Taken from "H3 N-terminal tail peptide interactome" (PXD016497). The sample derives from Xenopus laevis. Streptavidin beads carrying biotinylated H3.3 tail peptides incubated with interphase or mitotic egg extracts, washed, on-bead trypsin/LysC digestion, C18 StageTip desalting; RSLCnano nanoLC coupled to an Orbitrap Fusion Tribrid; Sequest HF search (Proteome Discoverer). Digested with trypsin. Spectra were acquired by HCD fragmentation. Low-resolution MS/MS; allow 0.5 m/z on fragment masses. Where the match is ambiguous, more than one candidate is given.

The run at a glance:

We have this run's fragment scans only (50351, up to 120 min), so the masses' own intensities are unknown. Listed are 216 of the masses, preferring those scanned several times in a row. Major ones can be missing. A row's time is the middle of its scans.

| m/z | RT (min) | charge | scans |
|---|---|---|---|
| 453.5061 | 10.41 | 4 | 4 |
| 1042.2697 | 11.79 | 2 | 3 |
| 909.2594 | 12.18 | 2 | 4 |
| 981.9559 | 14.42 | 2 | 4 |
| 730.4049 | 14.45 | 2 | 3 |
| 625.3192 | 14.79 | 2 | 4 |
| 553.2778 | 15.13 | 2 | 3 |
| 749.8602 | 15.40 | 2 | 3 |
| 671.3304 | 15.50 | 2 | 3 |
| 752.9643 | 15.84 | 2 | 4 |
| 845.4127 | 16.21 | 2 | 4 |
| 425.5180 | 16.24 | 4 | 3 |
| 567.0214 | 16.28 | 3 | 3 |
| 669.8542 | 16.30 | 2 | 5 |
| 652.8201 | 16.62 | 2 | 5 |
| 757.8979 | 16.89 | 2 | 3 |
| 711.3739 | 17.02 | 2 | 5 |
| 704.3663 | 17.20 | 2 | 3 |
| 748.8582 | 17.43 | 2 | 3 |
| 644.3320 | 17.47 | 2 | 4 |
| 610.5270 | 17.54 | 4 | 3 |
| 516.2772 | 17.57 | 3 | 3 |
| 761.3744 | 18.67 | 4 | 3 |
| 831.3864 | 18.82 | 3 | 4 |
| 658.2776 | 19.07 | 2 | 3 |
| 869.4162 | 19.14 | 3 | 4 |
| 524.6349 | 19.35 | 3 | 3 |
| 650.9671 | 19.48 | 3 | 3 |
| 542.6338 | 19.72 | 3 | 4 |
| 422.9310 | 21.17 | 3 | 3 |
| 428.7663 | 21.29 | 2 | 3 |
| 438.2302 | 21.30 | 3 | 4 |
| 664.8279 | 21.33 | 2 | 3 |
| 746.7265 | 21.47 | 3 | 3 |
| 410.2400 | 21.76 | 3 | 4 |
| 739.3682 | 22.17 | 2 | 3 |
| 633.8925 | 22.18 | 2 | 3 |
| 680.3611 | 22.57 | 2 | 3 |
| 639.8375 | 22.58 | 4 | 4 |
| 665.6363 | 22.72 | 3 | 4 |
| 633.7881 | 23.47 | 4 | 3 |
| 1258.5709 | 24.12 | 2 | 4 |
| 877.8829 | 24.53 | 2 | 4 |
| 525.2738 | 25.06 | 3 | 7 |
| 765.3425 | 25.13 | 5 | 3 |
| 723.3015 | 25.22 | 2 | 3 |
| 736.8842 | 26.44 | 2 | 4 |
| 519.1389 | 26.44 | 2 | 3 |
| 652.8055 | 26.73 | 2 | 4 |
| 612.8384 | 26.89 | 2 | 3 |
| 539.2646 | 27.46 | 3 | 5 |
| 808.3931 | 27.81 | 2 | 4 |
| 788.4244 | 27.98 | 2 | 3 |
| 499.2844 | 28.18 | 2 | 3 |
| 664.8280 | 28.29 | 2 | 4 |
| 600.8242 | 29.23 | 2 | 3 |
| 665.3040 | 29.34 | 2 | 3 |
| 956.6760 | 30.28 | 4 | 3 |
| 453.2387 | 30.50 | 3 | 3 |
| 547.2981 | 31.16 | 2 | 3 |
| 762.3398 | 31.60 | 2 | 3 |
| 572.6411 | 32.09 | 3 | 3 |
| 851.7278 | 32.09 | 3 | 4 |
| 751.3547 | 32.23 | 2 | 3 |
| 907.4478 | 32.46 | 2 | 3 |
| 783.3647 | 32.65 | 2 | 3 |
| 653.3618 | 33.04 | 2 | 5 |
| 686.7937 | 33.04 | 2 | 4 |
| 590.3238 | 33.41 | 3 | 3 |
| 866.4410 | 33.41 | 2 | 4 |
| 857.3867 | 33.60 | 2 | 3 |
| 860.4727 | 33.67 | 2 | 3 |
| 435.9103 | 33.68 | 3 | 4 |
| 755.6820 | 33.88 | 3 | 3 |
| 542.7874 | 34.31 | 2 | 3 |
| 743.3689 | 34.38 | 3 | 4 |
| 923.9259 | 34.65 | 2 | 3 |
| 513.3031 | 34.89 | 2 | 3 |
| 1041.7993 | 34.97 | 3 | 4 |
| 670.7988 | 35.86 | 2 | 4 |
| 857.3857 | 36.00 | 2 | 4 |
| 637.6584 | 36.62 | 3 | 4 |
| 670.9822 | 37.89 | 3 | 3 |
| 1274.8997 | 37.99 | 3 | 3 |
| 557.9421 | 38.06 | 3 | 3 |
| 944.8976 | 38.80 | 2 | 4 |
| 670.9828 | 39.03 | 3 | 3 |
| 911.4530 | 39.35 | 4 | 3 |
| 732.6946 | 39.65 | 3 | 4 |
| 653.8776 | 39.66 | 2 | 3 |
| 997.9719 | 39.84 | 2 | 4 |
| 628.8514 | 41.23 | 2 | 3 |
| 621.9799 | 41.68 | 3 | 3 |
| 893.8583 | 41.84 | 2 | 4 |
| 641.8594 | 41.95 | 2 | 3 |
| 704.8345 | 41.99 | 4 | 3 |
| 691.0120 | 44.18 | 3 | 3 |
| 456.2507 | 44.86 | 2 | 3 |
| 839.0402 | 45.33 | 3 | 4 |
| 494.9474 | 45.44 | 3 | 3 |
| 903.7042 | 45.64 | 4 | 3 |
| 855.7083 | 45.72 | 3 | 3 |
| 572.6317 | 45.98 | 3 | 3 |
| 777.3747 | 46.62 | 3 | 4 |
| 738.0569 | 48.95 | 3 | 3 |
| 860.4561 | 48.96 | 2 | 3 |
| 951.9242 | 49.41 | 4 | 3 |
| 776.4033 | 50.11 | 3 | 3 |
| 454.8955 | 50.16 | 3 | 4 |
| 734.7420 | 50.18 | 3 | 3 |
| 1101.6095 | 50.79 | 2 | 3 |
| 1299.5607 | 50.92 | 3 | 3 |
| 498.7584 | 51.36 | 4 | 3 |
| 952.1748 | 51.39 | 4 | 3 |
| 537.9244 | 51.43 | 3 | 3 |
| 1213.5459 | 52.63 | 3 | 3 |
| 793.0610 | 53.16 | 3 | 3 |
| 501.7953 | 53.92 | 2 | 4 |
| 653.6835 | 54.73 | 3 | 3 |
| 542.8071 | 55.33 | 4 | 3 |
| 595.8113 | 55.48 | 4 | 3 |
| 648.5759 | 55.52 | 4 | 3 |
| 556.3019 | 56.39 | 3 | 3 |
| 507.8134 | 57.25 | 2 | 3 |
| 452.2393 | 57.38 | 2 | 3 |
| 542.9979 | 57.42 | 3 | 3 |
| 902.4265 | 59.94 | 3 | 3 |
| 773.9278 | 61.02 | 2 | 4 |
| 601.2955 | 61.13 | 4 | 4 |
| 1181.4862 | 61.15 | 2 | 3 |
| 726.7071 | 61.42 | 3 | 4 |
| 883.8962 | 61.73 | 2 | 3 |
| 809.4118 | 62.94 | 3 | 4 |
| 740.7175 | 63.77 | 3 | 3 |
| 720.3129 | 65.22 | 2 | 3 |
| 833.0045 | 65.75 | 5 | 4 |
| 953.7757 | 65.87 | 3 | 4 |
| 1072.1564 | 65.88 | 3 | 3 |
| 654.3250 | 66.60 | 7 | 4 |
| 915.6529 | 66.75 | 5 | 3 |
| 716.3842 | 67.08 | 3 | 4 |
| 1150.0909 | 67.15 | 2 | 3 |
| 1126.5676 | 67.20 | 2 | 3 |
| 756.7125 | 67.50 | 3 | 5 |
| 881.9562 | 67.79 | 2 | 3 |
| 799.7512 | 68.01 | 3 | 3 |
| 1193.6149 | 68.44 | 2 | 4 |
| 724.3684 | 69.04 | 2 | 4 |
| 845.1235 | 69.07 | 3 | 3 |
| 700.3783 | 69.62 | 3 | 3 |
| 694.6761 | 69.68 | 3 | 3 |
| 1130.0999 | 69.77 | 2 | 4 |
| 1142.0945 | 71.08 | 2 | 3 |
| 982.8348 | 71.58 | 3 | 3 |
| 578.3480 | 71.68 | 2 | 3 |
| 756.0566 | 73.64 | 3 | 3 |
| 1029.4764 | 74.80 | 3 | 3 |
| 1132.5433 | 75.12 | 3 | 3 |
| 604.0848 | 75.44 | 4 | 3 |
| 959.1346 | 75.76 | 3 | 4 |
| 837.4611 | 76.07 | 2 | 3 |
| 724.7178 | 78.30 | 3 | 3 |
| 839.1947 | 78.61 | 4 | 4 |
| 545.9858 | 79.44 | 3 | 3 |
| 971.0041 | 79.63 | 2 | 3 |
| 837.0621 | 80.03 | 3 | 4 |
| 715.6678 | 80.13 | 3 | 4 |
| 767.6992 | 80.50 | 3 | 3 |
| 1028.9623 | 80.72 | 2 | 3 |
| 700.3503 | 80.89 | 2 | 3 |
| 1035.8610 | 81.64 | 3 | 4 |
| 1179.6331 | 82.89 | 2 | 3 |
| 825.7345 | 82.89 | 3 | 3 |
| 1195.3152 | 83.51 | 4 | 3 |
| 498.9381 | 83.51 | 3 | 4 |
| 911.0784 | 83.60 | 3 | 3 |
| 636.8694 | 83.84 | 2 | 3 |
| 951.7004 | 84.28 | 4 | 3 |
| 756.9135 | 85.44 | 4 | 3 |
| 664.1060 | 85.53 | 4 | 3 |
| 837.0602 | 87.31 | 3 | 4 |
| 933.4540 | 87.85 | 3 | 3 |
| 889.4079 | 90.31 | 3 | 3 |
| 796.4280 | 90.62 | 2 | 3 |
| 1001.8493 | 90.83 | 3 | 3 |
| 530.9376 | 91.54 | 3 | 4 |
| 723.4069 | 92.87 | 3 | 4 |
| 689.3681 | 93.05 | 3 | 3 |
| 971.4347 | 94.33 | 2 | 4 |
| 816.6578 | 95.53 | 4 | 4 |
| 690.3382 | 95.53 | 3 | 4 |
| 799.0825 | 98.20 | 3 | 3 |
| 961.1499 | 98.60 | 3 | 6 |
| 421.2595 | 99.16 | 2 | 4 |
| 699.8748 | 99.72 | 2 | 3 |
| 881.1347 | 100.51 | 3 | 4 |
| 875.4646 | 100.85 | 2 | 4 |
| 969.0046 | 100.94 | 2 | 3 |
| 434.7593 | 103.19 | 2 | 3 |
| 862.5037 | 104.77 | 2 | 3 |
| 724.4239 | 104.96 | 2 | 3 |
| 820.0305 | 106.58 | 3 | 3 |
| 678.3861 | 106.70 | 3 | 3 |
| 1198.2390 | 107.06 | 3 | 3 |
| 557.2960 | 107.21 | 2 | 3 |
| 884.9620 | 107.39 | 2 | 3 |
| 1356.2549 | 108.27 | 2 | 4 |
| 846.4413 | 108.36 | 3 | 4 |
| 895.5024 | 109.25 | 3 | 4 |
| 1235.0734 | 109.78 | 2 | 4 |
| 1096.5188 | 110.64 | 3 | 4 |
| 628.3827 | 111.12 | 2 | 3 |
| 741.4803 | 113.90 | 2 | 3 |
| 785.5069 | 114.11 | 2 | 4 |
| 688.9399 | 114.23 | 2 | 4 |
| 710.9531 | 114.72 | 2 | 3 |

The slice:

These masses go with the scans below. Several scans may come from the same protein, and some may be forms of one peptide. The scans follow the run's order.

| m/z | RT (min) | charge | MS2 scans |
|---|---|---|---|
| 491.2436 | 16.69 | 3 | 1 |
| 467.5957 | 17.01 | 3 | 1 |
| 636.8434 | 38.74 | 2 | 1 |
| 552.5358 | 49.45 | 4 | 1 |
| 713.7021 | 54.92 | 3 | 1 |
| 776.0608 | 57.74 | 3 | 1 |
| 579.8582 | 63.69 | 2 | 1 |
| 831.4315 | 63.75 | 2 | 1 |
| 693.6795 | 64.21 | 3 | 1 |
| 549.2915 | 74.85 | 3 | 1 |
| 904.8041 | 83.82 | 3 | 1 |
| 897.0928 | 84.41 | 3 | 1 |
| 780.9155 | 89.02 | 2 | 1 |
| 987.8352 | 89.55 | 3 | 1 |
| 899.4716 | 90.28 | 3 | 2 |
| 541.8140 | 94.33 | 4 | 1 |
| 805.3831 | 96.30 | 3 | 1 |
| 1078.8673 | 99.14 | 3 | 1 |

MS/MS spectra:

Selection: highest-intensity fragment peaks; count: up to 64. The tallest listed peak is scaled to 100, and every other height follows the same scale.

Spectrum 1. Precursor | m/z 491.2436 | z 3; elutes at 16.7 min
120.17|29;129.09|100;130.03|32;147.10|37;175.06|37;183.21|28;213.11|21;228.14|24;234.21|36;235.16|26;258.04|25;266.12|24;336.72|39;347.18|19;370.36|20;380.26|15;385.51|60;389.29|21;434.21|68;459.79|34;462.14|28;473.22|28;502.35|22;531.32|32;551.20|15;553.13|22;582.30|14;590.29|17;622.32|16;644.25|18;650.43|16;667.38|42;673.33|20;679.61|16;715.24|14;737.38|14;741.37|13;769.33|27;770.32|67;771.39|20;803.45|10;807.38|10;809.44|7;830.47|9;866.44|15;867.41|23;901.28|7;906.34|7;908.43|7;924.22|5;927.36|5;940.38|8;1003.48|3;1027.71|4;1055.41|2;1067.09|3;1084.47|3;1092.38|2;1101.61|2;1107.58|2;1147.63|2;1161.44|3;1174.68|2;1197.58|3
Identified fragments: y1 +K (147.10), y2 +S (234.21), y3 +L (347.18), y4 +S (434.21), y5 +P (531.32), y5 2+ (266.12), y8 +TSF (866.44), y9 +H (1003.48), y9 2+ (502.35), y10 2+ +P (551.20), y1-H2O (129.09), b8-H2O 2+ (462.14), b10-H2O (1107.58), immonium F (120.17)
Rank 1: QDQPHTSFPSLSK
Reliability: 99%
Source protein: Late histone H2B.2.2 (XB5731801.S, A0A1L8ENU1)

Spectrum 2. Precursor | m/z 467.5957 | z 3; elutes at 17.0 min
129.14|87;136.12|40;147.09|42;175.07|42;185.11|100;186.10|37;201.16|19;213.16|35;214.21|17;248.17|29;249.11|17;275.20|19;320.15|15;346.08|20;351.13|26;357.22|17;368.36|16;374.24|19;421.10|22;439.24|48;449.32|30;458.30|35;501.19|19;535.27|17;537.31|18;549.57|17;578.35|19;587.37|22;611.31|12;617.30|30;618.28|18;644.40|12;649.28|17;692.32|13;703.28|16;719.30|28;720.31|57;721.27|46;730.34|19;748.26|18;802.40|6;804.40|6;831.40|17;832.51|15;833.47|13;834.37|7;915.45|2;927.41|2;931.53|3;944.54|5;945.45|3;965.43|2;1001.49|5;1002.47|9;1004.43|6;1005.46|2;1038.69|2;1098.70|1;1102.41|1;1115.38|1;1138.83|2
Identified fragments: y1 +K (147.09), y2 +K (275.20), y3 +A (346.08), y6 +GDV (617.30), y7 +I (730.34), y8 +T (831.40), y9 +I (944.54), y10 +G (1001.49), y10 2+ (501.19), y11 +P (1098.70), b9 2+ (421.10), y1-H2O (129.14), y9-NH3 (927.41), y9 13C (945.45)
Rank 1: STNPGITIGDVAKK
Reliability: 99%
Source protein: High mobility group protein B3 (hmgb3.L, Q7ZY24)

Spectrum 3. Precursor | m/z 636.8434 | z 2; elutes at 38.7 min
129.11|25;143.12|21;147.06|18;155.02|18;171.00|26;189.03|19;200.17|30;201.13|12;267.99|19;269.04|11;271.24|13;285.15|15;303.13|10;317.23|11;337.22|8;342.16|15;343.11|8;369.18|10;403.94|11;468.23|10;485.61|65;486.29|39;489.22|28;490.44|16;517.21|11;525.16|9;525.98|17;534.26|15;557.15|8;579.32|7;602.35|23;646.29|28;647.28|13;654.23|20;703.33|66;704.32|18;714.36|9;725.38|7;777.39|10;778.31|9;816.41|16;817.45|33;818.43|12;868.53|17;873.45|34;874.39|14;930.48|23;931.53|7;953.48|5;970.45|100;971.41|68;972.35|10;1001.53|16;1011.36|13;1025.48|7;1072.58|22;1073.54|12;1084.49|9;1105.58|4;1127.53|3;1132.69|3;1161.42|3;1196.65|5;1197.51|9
Against scan 2, the neutral mass is about 128.09 Da lighter. Shared peaks include that scan's y1. Shifted by that mass: scan 2's y6 to 489.22 (y5 here), y7 to 602.35 (y6 here), y8 to 703.33 (y7 here), y9 to 816.41 (y8 here), y10 to 873.45 (y9 here).
Identified fragments: y1 +K (147.06), y3 +VA (317.23), y5 +GD (489.22), y6 +I (602.35), y7 +T (703.33), y8 +I (816.41), y9 +G (873.45), y10 +P (970.45), y10 2+ (485.61), y11 +N (1084.49), b2 +ST (189.03), b3 +N (303.13), y1-H2O (129.11), y2-H2O (200.17), y10-NH3 (953.48), b2-H2O (171.00), b3-H2O (285.15), b7-NH3 (654.23), y7 13C (704.32), y9 13C (874.39), y10 13C (971.41)
Rank 1: STNPGITIGDVAK
Reliability: 99%
Source protein: High mobility group protein B3 (hmgb3.L, Q7ZY24)

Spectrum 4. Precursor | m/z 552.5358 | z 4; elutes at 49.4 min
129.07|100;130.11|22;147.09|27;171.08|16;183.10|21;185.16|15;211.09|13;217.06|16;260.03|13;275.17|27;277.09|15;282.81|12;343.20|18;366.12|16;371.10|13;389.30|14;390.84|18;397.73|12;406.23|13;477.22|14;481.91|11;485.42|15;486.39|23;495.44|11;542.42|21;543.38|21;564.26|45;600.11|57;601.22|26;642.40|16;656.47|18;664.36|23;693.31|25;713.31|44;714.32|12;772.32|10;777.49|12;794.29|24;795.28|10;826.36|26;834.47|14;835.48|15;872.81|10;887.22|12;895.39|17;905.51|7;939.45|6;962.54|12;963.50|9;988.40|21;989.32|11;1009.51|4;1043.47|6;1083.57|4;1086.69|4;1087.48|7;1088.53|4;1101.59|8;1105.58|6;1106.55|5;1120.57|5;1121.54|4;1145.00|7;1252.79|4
Identified fragments: y1 +K (147.09), y2 +K (275.17), y5 +FEI (664.36), y6 +L (777.49), y6 2+ (389.30), y7 +G (834.47), y8 +A (905.51), y9 +G (962.54), y9 2+ (481.91), y11 +GT (1120.57), b2 +TD (217.06), b8 (988.40), b9 +V (1087.48), b15 2+ (772.32), y1-H2O (129.07), y9 13C (963.50), b8 13C (989.32), b9 13C (1088.53), y11 13C (1121.54)
Rank 1: TDELREEDVGTGAGLFEIKK
Reliability: 99%
Source protein: T-complex protein 1 subunit gamma (cct3, P50143)

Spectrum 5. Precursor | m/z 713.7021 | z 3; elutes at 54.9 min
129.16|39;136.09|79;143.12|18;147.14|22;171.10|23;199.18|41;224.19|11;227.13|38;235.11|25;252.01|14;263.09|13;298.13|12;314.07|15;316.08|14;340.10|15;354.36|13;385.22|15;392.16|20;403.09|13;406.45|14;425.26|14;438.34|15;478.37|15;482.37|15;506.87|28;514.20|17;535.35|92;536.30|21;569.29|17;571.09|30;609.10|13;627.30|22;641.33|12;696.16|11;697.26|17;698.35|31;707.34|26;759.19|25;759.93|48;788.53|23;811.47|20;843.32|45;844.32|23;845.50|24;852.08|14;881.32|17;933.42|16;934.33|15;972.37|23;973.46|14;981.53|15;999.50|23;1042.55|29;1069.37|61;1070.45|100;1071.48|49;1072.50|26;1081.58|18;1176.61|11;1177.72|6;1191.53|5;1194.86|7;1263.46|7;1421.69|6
Identified fragments: y1 +K (147.14), y3 +HT (385.22), y4 +E (514.20), y5 +L (627.30), y5 2+ (314.07), y7 +SE (843.32), y8 +E (972.37), y9 +P (1069.37), y9 2+ (535.35), b6 (698.35), b7 +L (811.47), b7 2+ (406.45), b9 +ST (999.50), b10 +A (1070.45), b8-NH3 (881.32), y15 3+ or y10 2+ (571.09), y7 13C (844.32), y8 13C (973.46), b10 13C (1071.48)
Rank 1: ADLERILSTAPESELEHTK
Reliability: 98%
Source protein: UTP--glucose-1-phosphate uridylyltransferase (XELAEV_18026509mg, A0A974CVQ8)

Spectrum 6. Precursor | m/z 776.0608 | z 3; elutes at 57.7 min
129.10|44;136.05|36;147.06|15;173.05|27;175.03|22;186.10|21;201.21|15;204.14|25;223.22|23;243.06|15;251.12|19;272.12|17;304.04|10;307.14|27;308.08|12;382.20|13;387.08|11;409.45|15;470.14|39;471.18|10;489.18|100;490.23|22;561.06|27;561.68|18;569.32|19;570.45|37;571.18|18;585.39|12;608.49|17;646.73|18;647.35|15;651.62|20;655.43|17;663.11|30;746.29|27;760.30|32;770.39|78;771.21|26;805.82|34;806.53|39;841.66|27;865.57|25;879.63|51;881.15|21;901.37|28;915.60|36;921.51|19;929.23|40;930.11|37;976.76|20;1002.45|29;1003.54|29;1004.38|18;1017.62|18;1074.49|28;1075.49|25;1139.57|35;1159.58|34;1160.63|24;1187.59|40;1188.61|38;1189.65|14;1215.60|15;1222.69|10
Identified fragments: y1 +K (147.06), y2 +G (204.14), y3 +C (307.14), y4 +Y (470.14), y5 +V (569.32), y8 +GQF (901.37), y9 +T (1002.45), y10 +H (1139.57), y10 2+ (570.45), y12 2+ +GI (655.43), b3 +RTE (387.08), b4 2+ +L (251.12), b5 +F (647.35), b7 2+ +VA (409.45), b9 +AE (1017.62), b10 +G (1074.49), b11 +I (1187.59), b12 2+ +H (663.11), b15 2+ +TGQ (805.82), b16 2+ +F (879.63), b17 2+ +V (929.23), y2-H2O (186.10), b11-H2O 2+ (585.39), a1 or y1-H2O (129.10), b6 or y14-H2O 2+ (746.29), precursor-H2O 3+ (770.39), immonium Y (136.05), y4 13C (471.18)
Rank 1: RTELFVAAEGIHTGQFVYCGK
Reliability: 99%
Source protein: Large ribosomal subunit protein uL2 (rpl8, P41116)

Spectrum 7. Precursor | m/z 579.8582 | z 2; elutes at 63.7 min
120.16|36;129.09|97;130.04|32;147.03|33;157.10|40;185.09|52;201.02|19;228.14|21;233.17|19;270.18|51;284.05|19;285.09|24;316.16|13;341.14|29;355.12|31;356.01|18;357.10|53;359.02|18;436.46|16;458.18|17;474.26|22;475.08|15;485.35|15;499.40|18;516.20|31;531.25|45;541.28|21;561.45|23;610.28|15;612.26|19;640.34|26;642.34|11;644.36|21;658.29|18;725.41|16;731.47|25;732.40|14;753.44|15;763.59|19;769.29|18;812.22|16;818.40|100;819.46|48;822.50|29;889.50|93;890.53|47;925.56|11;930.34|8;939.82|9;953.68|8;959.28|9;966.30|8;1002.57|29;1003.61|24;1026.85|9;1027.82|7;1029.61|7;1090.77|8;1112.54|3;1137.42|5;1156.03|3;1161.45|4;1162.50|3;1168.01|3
Identified fragments: y1 +K (147.03), y4 +TIL (474.26), y5 +G (531.25), y6 +I (644.36), y7 +S (731.47), y8 +S (818.40), y9 +A (889.50), y10 +I (1002.57), b2 +GV (157.10), b3 +I (270.18), b4 +A (341.14), y3-H2O (355.12), b7-H2O (610.28), a2 (129.09), y7 13C (732.40), y8 13C (819.46), y9 13C (890.53), y10 13C (1003.61)
Rank 1: GVIASSIGTILK
Reliability: 99%
Source protein: CTP synthase 1-A (ctps1-a, Q5XHA8)

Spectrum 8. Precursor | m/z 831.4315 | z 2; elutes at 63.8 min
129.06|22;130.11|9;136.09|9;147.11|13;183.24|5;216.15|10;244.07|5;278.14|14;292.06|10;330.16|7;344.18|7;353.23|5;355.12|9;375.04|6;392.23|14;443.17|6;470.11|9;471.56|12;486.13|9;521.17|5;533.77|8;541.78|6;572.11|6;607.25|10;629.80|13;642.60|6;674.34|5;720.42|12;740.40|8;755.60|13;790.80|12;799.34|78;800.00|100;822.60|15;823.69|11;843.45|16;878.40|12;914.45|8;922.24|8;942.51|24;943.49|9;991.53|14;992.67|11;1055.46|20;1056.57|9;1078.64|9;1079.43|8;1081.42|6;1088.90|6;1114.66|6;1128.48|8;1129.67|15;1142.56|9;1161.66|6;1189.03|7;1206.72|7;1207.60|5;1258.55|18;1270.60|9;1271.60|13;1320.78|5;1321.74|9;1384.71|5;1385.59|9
Identified fragments: y1 +K (147.11), y2 +M (278.14), y3 +N (392.23), y5 +SQ (607.25), y6 +L (720.42), b7 (843.45), b8 +V (942.51), b9 +L (1055.46), b10 +S (1142.56), b11 +Q (1270.60), b12 +N (1384.71), y1-H2O (129.06), a10 (1114.66), y8-H2O or a8 (914.45), precursor-H2O 2+ (822.60), b8 13C (943.49), b9 13C (1056.57)
Rank 1: [Acetyl]-MM[Oxidation]GRPVLVLSQNMK
Reliability: 80%
Alternatives: [Acetyl]-M[Oxidation]MGRPVLVLSQNMK - 20%
Source protein: T-complex protein 1 subunit gamma (cct3, P50143)

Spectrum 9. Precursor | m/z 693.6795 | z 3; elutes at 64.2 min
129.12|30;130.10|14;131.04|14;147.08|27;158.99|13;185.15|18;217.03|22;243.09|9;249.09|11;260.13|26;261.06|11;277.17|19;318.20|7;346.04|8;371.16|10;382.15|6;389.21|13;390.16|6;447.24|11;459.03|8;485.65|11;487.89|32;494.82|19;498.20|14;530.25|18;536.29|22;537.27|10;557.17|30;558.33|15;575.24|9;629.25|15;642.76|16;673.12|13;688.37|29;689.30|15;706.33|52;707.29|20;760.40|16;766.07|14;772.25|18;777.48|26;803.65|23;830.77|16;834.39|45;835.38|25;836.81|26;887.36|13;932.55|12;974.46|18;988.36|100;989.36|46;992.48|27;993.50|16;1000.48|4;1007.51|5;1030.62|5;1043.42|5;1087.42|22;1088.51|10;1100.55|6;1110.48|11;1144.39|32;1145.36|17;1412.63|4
Compared with scan 4, the neutral mass is about 128.10 Da lighter. The peaks in common include that scan's b2, b8, b9, b15 2+ and y1. Moved by the same mass: that scan's y5 to 536.29 (y4 here), y7 to 706.33 (y6 here), y8 to 777.48 (y7 here), y9 to 834.39 (y8 here), y11 to 992.48 (y10 here).
Identified fragments: y1 +K (147.08), y2 +I (260.13), y3 +E (389.21), y4 +F (536.29), y6 +GL (706.33), y7 +A (777.48), y8 +G (834.39), y10 +GT (992.48), b2 +TD (217.03), b3 +E (346.04), b4 +L (459.03), b8 (988.36), b8 2+ (494.82), b9 +V (1087.42), b10 +G (1144.39), b15 2+ (772.25), y1-H2O (129.12), y2-NH3 (243.09), y3-H2O (371.16), y6-H2O (688.37), y7-NH3 (760.40), y10-H2O (974.46), y10-H2O 2+ (487.89), b12-H2O 2+ (642.76), b14-H2O (1412.63), b16-H2O 2+ (836.81), a3 (318.20), y4 13C (537.27), y6 13C (707.29), y8 13C (835.38), b8 13C (989.36), y10 13C (993.50), b9 13C (1088.51), b10 13C (1145.36)
Rank 1: TDELREEDVGTGAGLFEIK
Reliability: 99%
Source protein: T-complex protein 1 subunit gamma (cct3, P50143)

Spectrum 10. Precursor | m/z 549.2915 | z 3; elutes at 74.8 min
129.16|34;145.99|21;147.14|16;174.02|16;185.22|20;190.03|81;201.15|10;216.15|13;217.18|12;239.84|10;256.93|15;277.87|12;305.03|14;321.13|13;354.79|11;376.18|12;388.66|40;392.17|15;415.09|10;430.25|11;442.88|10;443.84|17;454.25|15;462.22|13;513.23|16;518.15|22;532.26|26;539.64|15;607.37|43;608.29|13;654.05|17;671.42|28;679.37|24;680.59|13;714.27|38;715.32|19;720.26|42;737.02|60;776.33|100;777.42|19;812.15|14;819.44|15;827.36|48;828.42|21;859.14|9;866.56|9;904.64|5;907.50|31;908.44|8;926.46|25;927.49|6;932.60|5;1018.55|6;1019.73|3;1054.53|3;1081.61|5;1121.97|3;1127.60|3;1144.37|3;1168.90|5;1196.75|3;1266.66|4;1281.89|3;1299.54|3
Identified fragments: y3 +NMK (392.17), y5 +SQ (607.37), y6 +L (720.26), y7 +V (819.44), y8 +L (932.60), y12 2+ (671.42), y13 2+ +M (737.02), b1 +[Acetyl]-M (174.02), b2 +M (305.03), b4 +GR (518.15), b6 +PV (714.27), b7 +L (827.36), b8 +V (926.46), y1-H2O (129.16), y11-H2O (1266.66), a1 (145.99), y5 13C (608.29), b6 13C (715.32), b7 13C (828.42), b8 13C (927.49)
Rank 1: [Acetyl]-MMGRPVLVLSQNMK
Reliability: 99%
Source protein: T-complex protein 1 subunit gamma (cct3, P50143)

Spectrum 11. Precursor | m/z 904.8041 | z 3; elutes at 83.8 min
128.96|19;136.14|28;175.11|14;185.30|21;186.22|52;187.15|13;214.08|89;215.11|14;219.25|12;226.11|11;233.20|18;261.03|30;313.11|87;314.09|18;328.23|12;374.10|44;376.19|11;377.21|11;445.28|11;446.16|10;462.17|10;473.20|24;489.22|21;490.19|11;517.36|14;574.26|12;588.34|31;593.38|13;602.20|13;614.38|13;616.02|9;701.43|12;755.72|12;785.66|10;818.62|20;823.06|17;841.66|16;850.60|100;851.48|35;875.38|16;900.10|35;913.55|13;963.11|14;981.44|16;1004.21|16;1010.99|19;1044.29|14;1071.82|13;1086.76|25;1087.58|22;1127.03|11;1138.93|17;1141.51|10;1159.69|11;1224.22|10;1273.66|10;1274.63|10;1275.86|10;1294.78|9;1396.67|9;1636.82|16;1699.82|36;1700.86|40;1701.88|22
Identified fragments: y3 +TEK (377.21), y11 (1273.66), y17 (1699.82), y17 2+ (850.60), y18 2+ +V (900.10), y21 2+ +PYL (1086.76), b2 +NV (214.08), b3 +V (313.11), y4-NH3 (473.20), b23-H2O 2+ (1159.69), a2 (186.22), immonium Y (136.14), y11 13C (1274.63), y17 13C (1700.86)
Rank 1: NVVIDPYLVPGGGASEM[Oxidation]SVAHILTEK
Reliability: 90%
Source protein: T-complex protein 1 subunit gamma (cct3, P50143)

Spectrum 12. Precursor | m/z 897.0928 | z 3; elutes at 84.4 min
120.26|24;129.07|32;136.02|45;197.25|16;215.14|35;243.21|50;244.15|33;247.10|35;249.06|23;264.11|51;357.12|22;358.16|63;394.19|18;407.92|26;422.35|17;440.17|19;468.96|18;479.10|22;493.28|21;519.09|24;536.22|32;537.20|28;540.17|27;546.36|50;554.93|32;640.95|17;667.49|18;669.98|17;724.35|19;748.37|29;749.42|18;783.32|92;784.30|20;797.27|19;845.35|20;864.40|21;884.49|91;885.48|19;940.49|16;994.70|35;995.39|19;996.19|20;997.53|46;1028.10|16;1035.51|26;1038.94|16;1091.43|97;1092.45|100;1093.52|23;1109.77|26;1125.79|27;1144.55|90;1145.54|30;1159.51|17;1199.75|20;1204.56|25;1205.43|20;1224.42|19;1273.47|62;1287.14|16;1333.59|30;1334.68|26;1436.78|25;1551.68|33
Identified fragments: y4 (519.09), y6 +TK (748.37), y9 +PMD (1091.43), y9 2+ (546.36), y10 +L (1204.56), y11 +E (1333.59), y11 2+ (667.49), y12 2+ +I (724.35), y17 2+ (995.39), y20 2+ +GGF (1125.79), b4-NH3 (479.10), b5-NH3 (536.22), b11-H2O (1224.42), a2 (264.11), y14 2+ or y7-H2O (845.35), immonium F (120.26), immonium Y (136.02), y6 13C (749.42), y10 13C (1205.43), y11 13C (1334.68)
Rank 1: QYFGGFGEIENIELPMDTKTNER via the M+1 peak
Reliability: 85%
Alternatives: something unlisted - 15%
Source protein: Heterogeneous nuclear ribonucleoprotein D-like-B (hnrnpdl-b, Q6NU14)

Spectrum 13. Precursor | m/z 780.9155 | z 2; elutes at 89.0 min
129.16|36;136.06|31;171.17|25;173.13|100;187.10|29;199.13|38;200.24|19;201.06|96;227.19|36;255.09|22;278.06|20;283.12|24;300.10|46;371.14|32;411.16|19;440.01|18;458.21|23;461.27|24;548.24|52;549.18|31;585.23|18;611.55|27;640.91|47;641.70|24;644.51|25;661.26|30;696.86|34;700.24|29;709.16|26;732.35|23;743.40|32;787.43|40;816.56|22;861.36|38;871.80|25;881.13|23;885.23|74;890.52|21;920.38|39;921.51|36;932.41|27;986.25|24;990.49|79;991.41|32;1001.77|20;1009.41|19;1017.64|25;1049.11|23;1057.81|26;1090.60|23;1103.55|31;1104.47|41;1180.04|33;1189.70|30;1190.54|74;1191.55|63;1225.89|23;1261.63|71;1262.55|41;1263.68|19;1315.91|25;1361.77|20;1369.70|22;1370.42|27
Identified fragments: y4 (461.27), y5 +S (548.24), y6 +L (661.26), y7 +A (732.35), y8 +E (861.36), y9 +E (990.49), y10 +L (1103.55), y11 +S (1190.54), y12 +A (1261.63), b2 +SL (201.06), b3 +V (300.10), b4 +A (371.14), b5 +S (458.21), b7 +LE (700.24), b3-NH3 (283.12), b14-NH3 (1369.70), a2 (173.13), y9 13C (991.41), y11 13C (1191.55), y12 13C (1262.55)
Rank 1: SLVASLEEALSNTAR
Reliability: 99%
Source protein: MICOS complex subunit MIC60 (immt.L, A0A974DWF5)

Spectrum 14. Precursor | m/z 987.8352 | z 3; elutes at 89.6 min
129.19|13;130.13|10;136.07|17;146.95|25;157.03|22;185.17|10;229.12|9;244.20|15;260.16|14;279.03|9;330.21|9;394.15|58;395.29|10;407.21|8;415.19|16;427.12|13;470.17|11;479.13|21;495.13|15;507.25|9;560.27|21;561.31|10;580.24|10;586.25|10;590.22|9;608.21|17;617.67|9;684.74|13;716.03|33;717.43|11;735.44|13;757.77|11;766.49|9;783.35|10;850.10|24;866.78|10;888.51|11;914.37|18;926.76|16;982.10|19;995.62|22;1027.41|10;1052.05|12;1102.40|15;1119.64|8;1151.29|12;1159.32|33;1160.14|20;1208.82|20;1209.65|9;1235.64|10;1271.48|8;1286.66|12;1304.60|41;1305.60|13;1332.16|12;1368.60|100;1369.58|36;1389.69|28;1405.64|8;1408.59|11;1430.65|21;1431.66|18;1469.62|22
Identified fragments: y1 +K (146.95), y2 +L (260.16), y9 (1119.64), y9 2+ (560.27), y15 2+ (866.78), y18 2+ +LKE (1052.05), y20 2+ +NT (1159.32), y21 2+ +V (1208.82), y22 3+ +M (850.10), y23 2+ +D (1332.16), y24 3+ +D (926.76), b2 +AL (185.17), b4 +DD (415.19), b13 2+ (716.03), b25 2+ (1408.59), a2 (157.03), y13 2+ or b14 2+ (766.49), y19 2+ or y9-NH3 (1102.40), y12 or b13 (1430.65), precursor-H2O 3+ (982.10)
Rank 1: ALDDMVNTLKEISTPVDTNDRELMLK
Reliability: 99%
Source protein: T-complex protein 1 subunit gamma (cct3, P50143)

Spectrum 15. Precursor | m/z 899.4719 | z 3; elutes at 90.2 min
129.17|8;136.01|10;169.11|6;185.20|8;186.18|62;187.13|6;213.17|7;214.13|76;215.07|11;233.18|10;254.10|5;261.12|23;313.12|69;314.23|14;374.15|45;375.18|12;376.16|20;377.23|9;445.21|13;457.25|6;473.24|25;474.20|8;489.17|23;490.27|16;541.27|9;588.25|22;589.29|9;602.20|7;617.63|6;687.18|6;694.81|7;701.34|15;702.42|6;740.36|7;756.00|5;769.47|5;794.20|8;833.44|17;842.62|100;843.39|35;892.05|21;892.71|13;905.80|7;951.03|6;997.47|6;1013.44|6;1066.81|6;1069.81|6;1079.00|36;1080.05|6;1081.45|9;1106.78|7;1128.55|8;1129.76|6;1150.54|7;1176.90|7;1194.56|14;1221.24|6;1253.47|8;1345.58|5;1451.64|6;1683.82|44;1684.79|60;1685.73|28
Compared with scan 11, this peptide measures about 16.00 Da lighter. Shared peaks include scan 11's b2 and b3. Shifted by that mass, divided by the ion's charge: that scan's y17 to 1683.82, y17 2+ to 842.62, y18 2+ to 892.05, y21 2+ to 1079.00.
Identified fragments: y6 (740.36), y9 +SVA (997.47), y10 +M (1128.55), y17 (1683.82), y17 2+ (842.62), y18 2+ +V (892.05), y20 3+ +YL (687.18), y21 2+ +P (1079.00), b2 +NV (214.13), b3 +V (313.12), b5 +ID (541.27), b9 (1013.44), y1-H2O (129.17), y4-NH3 (473.24), y17-H2O 2+ (833.44), b11-NH3 (1150.54), a2 (186.18), immonium Y (136.01), y4-NH3 13C (474.20)
Rank 1: NVVIDPYLVPGGGASEMSVAHILTEK
Reliability: 90%
Source protein: T-complex protein 1 subunit gamma (cct3, P50143)

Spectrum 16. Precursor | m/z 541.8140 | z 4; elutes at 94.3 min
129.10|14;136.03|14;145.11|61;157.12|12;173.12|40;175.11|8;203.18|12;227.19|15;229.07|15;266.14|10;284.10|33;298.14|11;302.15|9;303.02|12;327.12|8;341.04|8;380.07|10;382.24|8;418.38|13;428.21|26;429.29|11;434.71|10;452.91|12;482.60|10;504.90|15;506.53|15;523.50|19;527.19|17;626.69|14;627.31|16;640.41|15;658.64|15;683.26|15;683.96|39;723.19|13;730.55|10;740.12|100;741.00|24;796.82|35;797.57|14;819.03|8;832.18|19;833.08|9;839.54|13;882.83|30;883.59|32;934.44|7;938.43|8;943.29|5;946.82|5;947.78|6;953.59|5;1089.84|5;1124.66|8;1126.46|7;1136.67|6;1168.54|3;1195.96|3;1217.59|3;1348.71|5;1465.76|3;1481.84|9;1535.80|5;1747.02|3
Identified fragments: y2 +HK (284.10), y3 +G (341.04), y4 +S (428.21), y5 +V (527.19), y6 +I (640.41), y11 2+ (627.31), y11 3+ (418.38), y12 2+ +L (683.26), y13 2+ +L (740.12), y14 2+ +I (796.82), y15 2+ +A (832.18), y16 2+ +T (882.83), b2 +TA (173.12), y1-H2O (129.10), y2-H2O (266.14), y12-NH3 (1348.71), y16-NH3 (1747.02), a2 (145.11)
Rank 1: TAVETAILLLRIDDIVSGHK
Reliability: 99%
Source protein: T-complex protein 1 subunit gamma (cct3, P50143)

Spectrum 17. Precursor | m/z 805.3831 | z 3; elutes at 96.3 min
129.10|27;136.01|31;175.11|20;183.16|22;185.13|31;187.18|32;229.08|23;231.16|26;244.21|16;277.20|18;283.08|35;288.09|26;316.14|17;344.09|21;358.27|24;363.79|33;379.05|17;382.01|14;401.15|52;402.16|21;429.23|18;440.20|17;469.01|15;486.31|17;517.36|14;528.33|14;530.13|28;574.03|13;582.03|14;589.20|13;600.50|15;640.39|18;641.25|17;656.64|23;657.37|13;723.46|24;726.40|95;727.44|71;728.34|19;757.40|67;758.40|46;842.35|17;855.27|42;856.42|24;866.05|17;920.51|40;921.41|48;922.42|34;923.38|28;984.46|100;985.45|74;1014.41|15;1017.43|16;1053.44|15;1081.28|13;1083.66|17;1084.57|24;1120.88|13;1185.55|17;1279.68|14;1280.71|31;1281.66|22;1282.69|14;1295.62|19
Identified fragments: y1 +R (175.11), y2 +I (288.09), y6 (726.40), y6 2+ (363.79), y7 +E (855.27), y8 +E (984.46), y9 +V (1083.66), b2 +[Acetyl]-AD (229.08), b3 +D (344.09), b5 +GE (530.13), y19-H2O 2+ (1084.57), b12-H2O 2+ (657.37), a3 (316.14), y3 or b4 (401.15), y7 13C (856.42), y8 13C (985.45)
Rank 1: [Acetyl]-ADDGEQQQTTNTVEEPLDLIR
Reliability: 99%
Source protein: U6 snRNA-associated Sm-like protein LSm3 (lsm3.S, A3KMU6)

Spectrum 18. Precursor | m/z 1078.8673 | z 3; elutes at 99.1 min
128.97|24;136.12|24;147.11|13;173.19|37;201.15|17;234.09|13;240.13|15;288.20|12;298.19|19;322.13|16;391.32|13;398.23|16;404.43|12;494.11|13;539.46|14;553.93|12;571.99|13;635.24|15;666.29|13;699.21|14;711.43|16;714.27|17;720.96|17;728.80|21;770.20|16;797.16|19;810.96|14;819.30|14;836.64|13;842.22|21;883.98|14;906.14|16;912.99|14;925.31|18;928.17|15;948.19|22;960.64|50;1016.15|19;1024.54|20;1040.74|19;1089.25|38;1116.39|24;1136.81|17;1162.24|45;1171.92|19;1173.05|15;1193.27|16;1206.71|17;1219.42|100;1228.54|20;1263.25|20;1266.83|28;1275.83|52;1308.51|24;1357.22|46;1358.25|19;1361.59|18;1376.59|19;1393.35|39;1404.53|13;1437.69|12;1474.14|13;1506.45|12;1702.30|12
Identified fragments: y1 +K (147.11), y5 (635.24), y14 2+ (819.30), y17 2+ +PAD (960.64), y18 2+ +Q (1024.54), y20 2+ +FQ (1162.24), y21 2+ +N (1219.42), y22 2+ +I (1275.83), y23 2+ +Y (1357.22), y25 2+ +YA (1474.14), b2 +SL (201.15), b3 +S (288.20), y22-H2O 2+ (1266.83), a2 (173.19), immonium Y (136.12)
Rank 1: SLSYAYINFQQPADAERALDTMNFEVIK
Reliability: 90%
Source protein: Embryonic polyadenylate-binding protein A (epabp-a, Q98SP8)

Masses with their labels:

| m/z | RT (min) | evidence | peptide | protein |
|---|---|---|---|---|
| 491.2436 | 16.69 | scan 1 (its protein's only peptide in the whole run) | QDQPHTSFPSLSK | Late histone H2B.2.2 (A0A1L8ENU1) (rests on one peptide) |
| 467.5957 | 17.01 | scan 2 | STNPGITIGDVAKK | hmgb3.L |
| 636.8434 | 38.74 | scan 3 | STNPGITIGDVAK | hmgb3.L |
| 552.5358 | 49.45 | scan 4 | TDELREEDVGTGAGLFEIKK | cct3 |
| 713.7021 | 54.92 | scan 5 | ADLERILSTAPESELEHTK | UTP--glucose-1-phosphate uridylyltransferase (A0A974CVQ8) |
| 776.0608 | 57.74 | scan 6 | RTELFVAAEGIHTGQFVYCGK | rpl8 |
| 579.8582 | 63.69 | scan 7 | GVIASSIGTILK | ctps1-a |
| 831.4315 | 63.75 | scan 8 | [Acetyl]-MM[Oxidation]GRPVLVLSQNMK (site uncertain) | cct3 |
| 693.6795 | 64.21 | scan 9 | TDELREEDVGTGAGLFEIK | cct3 |
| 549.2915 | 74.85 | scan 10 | [Acetyl]-MMGRPVLVLSQNMK | cct3 |
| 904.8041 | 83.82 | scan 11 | NVVIDPYLVPGGGASEM[Oxidation]SVAHILTEK | cct3 |
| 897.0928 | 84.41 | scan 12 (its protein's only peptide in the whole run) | QYFGGFGEIENIELPMDTKTNER via the M+1 peak | hnrnpdl-b (rests on one peptide) |
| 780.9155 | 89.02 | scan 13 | SLVASLEEALSNTAR | immt.L |
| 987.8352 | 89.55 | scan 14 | ALDDMVNTLKEISTPVDTNDRELMLK | cct3 |
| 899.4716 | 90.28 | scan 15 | NVVIDPYLVPGGGASEMSVAHILTEK | cct3 |
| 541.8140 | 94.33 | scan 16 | TAVETAILLLRIDDIVSGHK | cct3 |
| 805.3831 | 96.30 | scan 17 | [Acetyl]-ADDGEQQQTTNTVEEPLDLIR | lsm3.S |
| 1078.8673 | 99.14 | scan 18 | SLSYAYINFQQPADAERALDTMNFEVIK | epabp-a |

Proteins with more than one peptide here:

- Scans 2 and 3: 2 peptides of High mobility group protein B3 (hmgb3.L, Q7ZY24). These scans cover residues 113-126 of its 202 residues.
- Scans 4, 8, 9, 10, 11, 14, 15 and 16: 6 peptides of T-complex protein 1 subunit gamma (cct3, P50143). These scans cover residues 1-14, 128-153, 334-353, 399-424 and 507-526 of its 547 residues.